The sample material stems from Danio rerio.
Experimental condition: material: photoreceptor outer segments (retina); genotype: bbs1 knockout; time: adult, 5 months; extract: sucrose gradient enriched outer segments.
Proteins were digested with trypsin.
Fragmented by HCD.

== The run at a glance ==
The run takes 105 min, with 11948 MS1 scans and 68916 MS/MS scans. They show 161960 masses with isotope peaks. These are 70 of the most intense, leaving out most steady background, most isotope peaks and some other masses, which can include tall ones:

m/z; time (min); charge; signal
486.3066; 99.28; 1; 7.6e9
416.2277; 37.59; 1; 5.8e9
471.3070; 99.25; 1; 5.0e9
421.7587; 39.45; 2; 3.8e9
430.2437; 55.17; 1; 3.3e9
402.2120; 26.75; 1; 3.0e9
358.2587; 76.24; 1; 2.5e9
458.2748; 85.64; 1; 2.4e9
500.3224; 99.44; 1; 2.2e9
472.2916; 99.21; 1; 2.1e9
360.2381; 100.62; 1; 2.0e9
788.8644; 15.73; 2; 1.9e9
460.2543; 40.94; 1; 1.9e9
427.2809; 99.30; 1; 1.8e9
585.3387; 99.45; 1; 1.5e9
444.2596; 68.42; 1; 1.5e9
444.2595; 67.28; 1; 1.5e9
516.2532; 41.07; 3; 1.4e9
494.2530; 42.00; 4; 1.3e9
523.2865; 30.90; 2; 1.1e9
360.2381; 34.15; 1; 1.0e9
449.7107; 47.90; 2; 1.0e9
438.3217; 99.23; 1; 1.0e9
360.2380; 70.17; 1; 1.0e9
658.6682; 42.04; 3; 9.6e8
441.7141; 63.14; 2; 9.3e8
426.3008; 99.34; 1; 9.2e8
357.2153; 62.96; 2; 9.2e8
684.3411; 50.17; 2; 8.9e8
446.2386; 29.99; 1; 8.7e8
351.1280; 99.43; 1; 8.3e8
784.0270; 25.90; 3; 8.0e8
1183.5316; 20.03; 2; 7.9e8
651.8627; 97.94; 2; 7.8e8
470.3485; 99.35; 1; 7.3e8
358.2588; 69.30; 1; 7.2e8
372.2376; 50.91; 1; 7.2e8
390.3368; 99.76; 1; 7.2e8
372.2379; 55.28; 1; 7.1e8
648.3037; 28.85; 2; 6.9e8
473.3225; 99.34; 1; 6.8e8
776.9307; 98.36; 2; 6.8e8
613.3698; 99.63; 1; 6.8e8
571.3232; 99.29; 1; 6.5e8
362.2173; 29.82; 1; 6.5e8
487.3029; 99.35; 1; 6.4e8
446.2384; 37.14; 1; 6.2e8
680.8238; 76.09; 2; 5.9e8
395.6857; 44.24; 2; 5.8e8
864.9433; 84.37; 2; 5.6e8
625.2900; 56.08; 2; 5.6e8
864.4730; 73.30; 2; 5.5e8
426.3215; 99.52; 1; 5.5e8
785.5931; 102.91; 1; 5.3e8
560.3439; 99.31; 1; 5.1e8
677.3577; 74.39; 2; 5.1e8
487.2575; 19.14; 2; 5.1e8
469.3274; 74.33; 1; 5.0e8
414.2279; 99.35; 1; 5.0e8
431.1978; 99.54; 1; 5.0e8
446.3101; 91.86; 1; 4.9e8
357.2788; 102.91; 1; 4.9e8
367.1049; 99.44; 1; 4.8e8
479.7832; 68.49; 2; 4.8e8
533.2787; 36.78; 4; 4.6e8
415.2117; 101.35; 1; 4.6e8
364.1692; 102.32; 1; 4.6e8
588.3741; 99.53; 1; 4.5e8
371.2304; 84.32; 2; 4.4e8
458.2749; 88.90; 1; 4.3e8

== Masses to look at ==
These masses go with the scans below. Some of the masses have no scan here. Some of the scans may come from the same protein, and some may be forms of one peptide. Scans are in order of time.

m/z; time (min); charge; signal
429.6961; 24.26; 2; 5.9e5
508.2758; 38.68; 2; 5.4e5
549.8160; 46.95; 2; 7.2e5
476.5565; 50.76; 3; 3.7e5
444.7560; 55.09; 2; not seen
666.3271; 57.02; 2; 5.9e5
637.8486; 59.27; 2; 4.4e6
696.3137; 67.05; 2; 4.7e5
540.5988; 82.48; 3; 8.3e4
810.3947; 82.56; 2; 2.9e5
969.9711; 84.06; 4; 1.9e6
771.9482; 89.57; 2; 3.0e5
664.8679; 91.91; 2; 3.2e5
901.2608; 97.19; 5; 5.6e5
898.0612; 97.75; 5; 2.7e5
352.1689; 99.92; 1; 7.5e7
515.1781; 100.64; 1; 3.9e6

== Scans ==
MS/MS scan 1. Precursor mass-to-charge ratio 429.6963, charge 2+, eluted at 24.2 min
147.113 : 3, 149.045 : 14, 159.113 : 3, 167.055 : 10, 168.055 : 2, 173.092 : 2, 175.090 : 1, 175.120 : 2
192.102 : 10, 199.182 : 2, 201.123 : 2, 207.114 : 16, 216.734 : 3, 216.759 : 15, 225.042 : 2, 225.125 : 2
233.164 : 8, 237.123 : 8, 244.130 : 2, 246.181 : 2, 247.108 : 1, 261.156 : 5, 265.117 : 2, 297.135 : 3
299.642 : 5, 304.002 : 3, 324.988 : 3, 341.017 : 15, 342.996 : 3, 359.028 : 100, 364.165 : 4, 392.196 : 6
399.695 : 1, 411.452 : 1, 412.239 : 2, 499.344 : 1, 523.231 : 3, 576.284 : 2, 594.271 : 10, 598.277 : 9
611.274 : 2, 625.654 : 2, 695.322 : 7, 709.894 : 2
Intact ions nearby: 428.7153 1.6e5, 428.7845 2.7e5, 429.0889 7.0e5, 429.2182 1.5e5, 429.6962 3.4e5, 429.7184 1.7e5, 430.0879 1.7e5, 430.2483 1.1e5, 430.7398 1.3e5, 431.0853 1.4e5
Marked peaks:
  147.113 y1 +K
  261.156 y2 +N
  392.196 y3 +M
  523.231 y4 +M
  594.271 y5 +A
  695.322 y6 +T
  265.117 b2 +YT
  244.130 y2-NH3
  247.108 b2-H2O
  237.123 a2
Putative peptide: YTAMMNK
Chance of being right: 99%

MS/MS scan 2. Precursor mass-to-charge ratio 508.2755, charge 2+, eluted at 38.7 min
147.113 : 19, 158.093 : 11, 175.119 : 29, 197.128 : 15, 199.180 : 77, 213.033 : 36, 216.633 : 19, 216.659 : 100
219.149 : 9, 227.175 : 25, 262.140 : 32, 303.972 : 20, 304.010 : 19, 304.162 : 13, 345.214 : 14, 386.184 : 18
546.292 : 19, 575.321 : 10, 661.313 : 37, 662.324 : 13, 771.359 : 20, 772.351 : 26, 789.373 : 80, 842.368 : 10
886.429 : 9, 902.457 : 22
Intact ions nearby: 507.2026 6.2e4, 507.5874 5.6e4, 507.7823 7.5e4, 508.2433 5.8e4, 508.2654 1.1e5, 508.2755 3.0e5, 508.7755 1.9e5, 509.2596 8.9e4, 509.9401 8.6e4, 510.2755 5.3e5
Marked peaks:
  175.119 y1 +R
  304.162 y2 +E
  546.292 y4 +EI
  661.313 y5 +D
  789.373 y6 +Q
  902.457 y7 +L
  227.175 b2 +LL
  158.093 y1-NH3
  771.359 y6-H2O
  772.351 y6-NH3
  386.184 y6-H2O 2+
  199.180 a2
Putative peptide: LLQDEIER
Chance of being right: 99%

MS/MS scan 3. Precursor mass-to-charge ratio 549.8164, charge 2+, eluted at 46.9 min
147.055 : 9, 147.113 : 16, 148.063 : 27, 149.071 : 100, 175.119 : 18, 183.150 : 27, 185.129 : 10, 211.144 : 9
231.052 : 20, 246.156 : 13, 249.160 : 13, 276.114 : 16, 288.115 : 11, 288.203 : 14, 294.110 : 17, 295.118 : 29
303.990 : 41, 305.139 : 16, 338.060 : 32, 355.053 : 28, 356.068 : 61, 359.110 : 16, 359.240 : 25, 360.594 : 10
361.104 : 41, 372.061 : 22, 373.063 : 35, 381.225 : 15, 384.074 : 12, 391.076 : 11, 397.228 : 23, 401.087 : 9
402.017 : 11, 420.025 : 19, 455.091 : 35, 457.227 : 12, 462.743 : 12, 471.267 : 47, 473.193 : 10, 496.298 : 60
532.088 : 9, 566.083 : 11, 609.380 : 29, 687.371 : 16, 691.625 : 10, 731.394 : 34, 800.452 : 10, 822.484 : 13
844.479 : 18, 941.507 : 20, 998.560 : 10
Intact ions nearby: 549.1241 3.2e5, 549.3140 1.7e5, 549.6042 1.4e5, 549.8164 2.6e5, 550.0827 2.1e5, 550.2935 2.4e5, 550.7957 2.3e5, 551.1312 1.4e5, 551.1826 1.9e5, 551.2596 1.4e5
Marked peaks:
  175.119 y1 +R
  288.203 y2 +L
  359.240 y3 +A
  687.371 y6 +QEA
  800.452 y7 +I
  185.129 b2 +LA
Putative peptide: LANIQEAALR
Chance of being right: 90%

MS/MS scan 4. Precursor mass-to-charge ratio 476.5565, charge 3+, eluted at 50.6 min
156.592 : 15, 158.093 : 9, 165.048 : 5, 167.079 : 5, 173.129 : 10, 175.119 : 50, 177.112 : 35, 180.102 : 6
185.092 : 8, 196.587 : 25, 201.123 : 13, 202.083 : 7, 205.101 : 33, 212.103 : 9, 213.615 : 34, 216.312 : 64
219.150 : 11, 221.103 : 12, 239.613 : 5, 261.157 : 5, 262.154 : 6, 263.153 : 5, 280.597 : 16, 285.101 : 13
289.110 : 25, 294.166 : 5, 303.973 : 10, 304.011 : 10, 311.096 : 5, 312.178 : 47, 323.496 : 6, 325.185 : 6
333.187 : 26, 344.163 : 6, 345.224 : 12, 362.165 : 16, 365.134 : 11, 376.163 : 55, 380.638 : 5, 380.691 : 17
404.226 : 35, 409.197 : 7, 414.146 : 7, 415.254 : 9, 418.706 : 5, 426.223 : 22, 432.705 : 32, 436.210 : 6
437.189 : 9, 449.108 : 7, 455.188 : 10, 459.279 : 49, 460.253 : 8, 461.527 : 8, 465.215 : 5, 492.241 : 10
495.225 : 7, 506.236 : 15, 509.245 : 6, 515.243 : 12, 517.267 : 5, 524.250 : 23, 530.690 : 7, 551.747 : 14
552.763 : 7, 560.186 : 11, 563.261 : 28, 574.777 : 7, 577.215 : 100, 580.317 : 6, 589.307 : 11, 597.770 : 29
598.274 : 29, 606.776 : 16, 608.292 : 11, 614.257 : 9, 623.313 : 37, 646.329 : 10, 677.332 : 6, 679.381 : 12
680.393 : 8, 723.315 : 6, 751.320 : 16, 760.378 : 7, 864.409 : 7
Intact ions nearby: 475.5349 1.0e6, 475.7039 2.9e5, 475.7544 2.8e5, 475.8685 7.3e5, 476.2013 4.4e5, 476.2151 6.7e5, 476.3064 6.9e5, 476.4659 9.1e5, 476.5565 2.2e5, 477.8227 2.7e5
Marked peaks:
  175.119 y1 +R
  345.224 y3 +GL
  460.253 y4 +D
  646.329 y5 +W
  760.378 y6 +N
  380.691 y6 2+
  158.093 y1-NH3
Putative peptide: WFEGFNWDGLR with an M+1 precursor
Chance of being right: 30%
Alternative assignments: LSTGC[Carbamidomethyl]GFINTDSR (25%)
The fragments do not clearly separate these candidates.

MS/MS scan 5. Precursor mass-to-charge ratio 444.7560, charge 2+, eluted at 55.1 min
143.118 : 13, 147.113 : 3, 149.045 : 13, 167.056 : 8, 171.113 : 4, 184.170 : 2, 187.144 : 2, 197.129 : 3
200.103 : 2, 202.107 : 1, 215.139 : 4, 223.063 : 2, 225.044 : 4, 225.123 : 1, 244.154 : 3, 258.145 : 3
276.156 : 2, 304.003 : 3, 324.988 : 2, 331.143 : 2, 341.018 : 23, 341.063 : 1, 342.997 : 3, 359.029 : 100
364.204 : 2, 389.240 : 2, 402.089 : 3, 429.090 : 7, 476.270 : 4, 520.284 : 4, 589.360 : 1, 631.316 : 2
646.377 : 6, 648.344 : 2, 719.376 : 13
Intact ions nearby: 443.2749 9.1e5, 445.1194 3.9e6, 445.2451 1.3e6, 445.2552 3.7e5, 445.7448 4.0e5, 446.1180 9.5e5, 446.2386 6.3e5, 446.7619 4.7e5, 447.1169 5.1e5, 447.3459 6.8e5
Marked peaks:
  147.113 y1 +K
  276.156 y2 +E
  389.240 y3 +L
  476.270 y4 +S
  589.360 y5 +L
  646.377 y6 +G
  258.145 y2-H2O
  225.123 b2-H2O
  215.139 a2
Putative peptide: ELGLSLEK
Chance of being right: 90%

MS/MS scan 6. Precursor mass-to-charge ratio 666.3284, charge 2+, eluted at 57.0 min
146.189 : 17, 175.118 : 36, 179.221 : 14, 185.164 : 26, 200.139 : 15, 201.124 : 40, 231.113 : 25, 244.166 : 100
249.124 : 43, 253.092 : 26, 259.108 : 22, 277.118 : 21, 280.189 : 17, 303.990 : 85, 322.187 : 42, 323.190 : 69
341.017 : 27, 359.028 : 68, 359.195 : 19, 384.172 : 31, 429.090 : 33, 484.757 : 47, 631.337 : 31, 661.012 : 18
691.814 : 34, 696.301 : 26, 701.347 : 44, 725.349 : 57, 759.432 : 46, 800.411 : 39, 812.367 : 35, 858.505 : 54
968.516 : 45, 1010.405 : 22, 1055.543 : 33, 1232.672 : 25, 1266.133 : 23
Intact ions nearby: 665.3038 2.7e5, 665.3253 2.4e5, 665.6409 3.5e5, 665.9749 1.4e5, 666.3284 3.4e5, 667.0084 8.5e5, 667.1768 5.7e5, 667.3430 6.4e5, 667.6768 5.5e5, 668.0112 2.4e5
Marked peaks:
  244.166 y2 +PK
  359.195 y3 +D
  701.347 y6 +NLD
  800.411 y7 +V
  968.516 y9 +PA
  484.757 y9 2+
  1055.543 y10 +S
  277.118 b2 +EF
  259.108 b2-H2O
  249.124 a2
Putative peptide: EFSPAVNLDDPK
Chance of being right: 99%

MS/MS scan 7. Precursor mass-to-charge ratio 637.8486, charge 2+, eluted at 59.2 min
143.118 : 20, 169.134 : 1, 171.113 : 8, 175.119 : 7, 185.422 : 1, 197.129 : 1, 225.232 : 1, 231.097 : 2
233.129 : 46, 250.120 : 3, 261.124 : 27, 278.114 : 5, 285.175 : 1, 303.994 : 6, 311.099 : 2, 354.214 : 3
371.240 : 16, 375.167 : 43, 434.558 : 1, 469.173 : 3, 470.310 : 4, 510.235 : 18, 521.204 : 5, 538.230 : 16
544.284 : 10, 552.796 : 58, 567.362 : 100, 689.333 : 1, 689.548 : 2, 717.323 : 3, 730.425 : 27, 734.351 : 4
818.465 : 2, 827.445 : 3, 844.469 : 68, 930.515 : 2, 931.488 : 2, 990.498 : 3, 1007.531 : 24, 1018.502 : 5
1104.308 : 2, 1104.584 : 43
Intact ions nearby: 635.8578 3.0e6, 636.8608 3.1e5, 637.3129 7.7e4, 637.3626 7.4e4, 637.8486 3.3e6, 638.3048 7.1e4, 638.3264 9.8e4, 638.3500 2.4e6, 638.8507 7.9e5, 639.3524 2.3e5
Marked peaks:
  175.119 y1 +R
  371.240 y3 +PV
  470.310 y4 +V
  567.362 y5 +P
  730.425 y6 +Y
  844.469 y7 +N
  1007.531 y8 +Y
  1104.584 y9 +P
  552.796 y9 2+
  171.113 b2 +AV
  354.214 y3-NH3
  827.445 y7-NH3
  990.498 y8-NH3
  544.284 y9-NH3 2+
  143.118 a2
  169.134 internal-VP-CO
  197.129 internal-VP
  233.129 internal-PY-CO
  250.120 internal-YN-CO
  261.124 internal-PY
  278.114 internal-YN
  375.167 internal-PYN
  538.230 internal-PYNY
  734.351 internal-PYNYPV
Putative peptide: AVPYNYPVPVR
Chance of being right: 99%

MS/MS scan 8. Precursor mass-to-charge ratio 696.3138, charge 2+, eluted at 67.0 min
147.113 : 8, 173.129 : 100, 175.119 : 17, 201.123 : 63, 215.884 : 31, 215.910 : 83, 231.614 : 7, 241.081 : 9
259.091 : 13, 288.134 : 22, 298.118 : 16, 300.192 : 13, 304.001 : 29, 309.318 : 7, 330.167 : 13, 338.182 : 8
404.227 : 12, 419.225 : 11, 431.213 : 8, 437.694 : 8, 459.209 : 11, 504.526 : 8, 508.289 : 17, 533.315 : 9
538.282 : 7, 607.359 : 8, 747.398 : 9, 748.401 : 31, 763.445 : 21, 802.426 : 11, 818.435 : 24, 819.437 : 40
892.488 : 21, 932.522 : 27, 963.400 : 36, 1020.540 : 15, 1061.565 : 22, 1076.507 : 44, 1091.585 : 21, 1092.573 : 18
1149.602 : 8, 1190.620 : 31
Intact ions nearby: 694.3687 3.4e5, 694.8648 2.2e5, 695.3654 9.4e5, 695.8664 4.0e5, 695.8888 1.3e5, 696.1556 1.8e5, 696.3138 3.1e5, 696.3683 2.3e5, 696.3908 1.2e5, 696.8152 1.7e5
Marked peaks: no ion series assigned
Putative peptide: unidentified
Seems to contain ions of: SIEELANTLNSAK/2 at m/z 695.36, with y1 147.113, b2 201.123, b3 330.167, y4 419.225, b4 459.209, y7 747.398, y8 818.435

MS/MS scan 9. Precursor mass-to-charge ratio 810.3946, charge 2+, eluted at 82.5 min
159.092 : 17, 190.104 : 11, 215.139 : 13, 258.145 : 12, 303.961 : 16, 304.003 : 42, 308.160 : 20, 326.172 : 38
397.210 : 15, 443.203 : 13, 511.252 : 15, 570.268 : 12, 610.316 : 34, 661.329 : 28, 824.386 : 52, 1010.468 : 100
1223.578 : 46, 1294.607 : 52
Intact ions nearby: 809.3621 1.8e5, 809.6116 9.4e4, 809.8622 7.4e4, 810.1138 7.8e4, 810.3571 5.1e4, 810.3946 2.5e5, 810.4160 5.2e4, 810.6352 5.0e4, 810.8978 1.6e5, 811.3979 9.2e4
Marked peaks:
  661.329 y6
  824.386 y7 +Y
  1010.468 y8 +W
  1223.578 y10 +NV
  1294.607 y11 +A
  326.172 b3 +DPI
  397.210 b4 +A
  511.252 b5 +N
  610.316 b6 +V
  308.160 b3-H2O
  159.092 imm W
Putative peptide: DPIANVWYSVNGER
Chance of being right: 90%

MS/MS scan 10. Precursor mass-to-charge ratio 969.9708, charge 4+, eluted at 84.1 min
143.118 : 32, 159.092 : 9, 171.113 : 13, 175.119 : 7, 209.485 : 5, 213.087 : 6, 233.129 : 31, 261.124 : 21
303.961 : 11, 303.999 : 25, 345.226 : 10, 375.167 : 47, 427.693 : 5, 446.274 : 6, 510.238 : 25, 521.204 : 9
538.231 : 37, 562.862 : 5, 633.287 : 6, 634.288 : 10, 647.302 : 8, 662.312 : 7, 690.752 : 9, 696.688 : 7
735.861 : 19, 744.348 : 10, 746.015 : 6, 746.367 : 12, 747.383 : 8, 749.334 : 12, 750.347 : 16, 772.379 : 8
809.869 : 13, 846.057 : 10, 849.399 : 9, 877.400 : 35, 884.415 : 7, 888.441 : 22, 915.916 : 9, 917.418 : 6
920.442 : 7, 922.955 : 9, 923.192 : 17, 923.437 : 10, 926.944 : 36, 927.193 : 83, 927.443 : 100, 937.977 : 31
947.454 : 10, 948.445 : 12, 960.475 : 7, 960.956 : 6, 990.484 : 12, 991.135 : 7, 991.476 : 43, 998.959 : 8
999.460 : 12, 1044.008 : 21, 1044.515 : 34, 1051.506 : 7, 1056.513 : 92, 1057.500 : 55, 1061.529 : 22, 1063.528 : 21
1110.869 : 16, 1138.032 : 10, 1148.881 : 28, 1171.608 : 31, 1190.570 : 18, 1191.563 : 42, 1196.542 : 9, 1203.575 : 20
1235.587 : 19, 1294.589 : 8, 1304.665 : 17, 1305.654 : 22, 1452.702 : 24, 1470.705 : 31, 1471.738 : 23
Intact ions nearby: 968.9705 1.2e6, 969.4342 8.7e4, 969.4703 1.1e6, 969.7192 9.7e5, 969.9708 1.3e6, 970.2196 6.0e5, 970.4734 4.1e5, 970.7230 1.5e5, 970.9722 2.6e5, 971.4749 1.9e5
Marked peaks:
  446.274 y3 +WLK
  1171.608 y10
  1470.705 y13 +PSD
  735.861 y13 2+
  888.441 y16 2+ +PAH
  937.977 y17 2+ +V
  1044.008 y19 2+ +PD
  991.135 y27 3+
  1056.513 y29 3+ +PV
  1110.869 y30 3+ +Y
  1148.881 y31 3+ +N
  1235.587 y33 3+ +PY
  926.944 y33 4+
  171.113 b2 +AV
  772.379 b14 2+
  1452.702 y13-H2O
  143.118 a2
  375.167 internal-PYN
  538.231 internal-PYNY
  159.092 imm W
  927.193 y33 4+ M+1
  927.443 y33 4+ M+2
  991.476 y27 3+ M+1
  1044.515 y19 2+ M+1
Putative peptide: AVPYNYPVPVRDDGNMPDVPAHPSDPQGSNLEWLK with an M+2 precursor
Chance of being right: 85%

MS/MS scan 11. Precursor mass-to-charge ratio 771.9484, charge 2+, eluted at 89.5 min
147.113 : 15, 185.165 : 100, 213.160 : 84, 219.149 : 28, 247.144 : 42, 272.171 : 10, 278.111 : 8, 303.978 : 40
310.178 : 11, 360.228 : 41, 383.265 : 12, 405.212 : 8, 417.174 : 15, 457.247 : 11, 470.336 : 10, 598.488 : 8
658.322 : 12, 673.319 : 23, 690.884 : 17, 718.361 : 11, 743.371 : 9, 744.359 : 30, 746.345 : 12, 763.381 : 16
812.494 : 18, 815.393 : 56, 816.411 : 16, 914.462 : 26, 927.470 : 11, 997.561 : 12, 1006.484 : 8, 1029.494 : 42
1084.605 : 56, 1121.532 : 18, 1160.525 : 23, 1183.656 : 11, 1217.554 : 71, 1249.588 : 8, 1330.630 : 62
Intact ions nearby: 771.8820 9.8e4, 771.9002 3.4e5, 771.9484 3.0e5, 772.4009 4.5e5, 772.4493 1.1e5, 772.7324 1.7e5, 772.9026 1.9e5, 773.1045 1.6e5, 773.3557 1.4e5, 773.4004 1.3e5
Marked peaks:
  147.113 y1 +K
  812.494 y8
  997.561 y10 +GQ
  1084.605 y11 +S
  1183.656 y12 +V
  247.144 b2 +FV
  360.228 b3 +L
  219.149 a2
Putative peptide: FVLVSGQGPVLDIAK
Chance of being right: 90%
Probably co-isolated: IVIGMDVAASEFYK/2 at m/z 771.90, with b2 213.160, y2 310.178, b4 383.265, y3 457.247, y5 673.319, y6 744.359, y7 815.393, y8 914.462, y9 1029.494, y10 1160.525, y11 1217.554, y12 1330.630

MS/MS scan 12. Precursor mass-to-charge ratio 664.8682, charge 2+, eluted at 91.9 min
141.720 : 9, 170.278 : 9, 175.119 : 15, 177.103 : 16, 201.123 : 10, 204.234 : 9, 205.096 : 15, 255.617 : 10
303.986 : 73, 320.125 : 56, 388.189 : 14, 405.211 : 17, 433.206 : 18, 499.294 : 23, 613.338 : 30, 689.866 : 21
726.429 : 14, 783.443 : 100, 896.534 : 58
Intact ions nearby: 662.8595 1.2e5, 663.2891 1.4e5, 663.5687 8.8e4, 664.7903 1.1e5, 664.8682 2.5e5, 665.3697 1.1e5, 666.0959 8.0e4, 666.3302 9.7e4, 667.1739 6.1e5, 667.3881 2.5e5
Marked peaks:
  175.119 y1 +R
  499.294 y4 +PVQ
  613.338 y5 +N
  726.429 y6 +I
  783.443 y7 +G
  896.534 y8 +L
  205.096 b2 +GF
  320.125 b3 +D
  433.206 b4 +I
  177.103 a2
  405.211 a4
Putative peptide: GFDILGINPVQR
Chance of being right: 99%

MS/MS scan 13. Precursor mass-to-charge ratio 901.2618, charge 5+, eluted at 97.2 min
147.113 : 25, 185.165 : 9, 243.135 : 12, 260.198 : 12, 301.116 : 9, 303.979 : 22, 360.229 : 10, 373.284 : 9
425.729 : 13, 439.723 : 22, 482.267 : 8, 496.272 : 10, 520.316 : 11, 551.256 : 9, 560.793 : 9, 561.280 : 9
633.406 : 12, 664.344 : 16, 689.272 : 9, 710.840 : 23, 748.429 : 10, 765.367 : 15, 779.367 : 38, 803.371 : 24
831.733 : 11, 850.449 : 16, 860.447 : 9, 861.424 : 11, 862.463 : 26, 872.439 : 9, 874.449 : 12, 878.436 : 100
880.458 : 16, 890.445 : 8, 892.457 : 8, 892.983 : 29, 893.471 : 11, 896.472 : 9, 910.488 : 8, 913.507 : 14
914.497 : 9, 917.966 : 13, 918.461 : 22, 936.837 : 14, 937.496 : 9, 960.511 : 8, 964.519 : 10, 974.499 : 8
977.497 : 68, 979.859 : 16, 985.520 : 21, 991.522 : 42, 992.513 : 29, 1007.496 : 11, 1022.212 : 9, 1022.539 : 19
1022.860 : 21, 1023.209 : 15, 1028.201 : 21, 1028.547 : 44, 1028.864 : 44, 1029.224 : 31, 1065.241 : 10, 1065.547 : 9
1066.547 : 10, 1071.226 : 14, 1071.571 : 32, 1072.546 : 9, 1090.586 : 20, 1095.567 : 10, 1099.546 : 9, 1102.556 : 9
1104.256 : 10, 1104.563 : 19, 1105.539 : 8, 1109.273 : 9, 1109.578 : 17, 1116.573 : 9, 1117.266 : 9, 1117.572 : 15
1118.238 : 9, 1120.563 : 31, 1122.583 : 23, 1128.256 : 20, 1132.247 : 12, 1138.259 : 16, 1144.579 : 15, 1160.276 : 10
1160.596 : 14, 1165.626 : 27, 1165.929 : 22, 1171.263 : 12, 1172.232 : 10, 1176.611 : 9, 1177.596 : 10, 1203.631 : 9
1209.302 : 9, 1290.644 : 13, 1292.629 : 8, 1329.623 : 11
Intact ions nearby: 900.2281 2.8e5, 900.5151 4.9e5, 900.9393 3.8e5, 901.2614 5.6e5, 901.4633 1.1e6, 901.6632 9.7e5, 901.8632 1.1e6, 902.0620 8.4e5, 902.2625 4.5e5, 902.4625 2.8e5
Marked peaks: no ion series assigned
Putative peptide: unidentified

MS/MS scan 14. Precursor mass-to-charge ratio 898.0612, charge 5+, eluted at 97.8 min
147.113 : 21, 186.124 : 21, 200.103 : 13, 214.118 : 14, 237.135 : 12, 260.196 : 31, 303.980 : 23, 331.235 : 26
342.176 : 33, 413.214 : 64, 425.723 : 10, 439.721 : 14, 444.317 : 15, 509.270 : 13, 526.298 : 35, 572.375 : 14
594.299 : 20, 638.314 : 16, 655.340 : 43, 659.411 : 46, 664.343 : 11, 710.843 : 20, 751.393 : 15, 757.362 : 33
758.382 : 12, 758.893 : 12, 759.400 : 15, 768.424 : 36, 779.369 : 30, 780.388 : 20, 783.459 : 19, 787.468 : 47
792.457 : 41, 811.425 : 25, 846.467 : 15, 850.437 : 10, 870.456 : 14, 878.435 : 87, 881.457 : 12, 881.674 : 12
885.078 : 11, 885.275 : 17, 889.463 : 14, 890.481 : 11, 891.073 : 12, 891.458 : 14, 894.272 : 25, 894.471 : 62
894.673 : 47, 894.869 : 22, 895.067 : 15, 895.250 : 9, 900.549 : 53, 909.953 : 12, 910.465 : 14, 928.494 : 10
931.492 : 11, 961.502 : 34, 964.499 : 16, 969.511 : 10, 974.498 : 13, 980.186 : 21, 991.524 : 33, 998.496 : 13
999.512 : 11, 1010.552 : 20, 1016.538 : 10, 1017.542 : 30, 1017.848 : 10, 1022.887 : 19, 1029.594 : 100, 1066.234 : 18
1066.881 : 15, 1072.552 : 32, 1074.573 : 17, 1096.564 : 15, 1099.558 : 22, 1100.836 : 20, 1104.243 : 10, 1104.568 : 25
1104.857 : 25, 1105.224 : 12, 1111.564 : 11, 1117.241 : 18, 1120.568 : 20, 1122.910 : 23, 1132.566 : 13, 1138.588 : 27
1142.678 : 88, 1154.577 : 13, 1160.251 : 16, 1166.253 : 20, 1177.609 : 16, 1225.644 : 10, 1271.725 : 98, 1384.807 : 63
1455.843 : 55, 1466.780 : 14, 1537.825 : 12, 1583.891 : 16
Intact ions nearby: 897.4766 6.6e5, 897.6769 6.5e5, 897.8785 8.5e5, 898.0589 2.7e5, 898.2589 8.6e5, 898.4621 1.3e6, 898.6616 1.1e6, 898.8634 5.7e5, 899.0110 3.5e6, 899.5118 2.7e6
Marked peaks: no ion series assigned
Putative peptide: unknown

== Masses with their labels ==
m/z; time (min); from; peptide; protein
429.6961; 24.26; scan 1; YTAMMNK; ndufa3
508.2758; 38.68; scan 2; LLQDEIER; rars1
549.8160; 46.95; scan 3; LANIQEAALR; rars1
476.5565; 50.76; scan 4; WFEGFNWDGLR with an M+1 precursor (only a guess); -
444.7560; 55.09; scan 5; ELGLSLEK; mrps10
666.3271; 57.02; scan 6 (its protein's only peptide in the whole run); EFSPAVNLDDPK; lmf2b (rests on one peptide)
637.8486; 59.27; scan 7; AVPYNYPVPVR; ndufa3
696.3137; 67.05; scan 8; unlabelled; -
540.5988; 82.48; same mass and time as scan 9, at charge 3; DPIANVWYSVNGER; eif3i
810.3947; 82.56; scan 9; DPIANVWYSVNGER; eif3i
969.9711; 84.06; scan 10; AVPYNYPVPVRDDGNMPDVPAHPSDPQGSNLEWLK with an M+2 precursor; ndufa3
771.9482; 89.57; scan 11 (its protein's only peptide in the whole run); FVLVSGQGPVLDIAK; Haloacid dehalogenase-like hydrolase domain-containing 5 (Q6P0Z8) (rests on one peptide)
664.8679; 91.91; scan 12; GFDILGINPVQR; rars1
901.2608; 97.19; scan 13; unlabelled; -
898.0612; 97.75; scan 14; unlabelled; -
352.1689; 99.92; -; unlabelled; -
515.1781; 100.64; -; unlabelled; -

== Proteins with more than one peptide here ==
- Scans 1, 7 and 10: 3 peptides of NADH dehydrogenase [ubiquinone] 1 alpha subcomplex subunit 3 (ndufa3, A0A8M1N1B6). These scans cover residues 40-81 of its 83 residues.
- Scans 2, 3 and 12: 3 peptides of Arginine--tRNA ligase, cytoplasmic (rars1, Q7ZVF4). These scans cover residues 21-28, 548-557 and 649-660 of its 661 residues.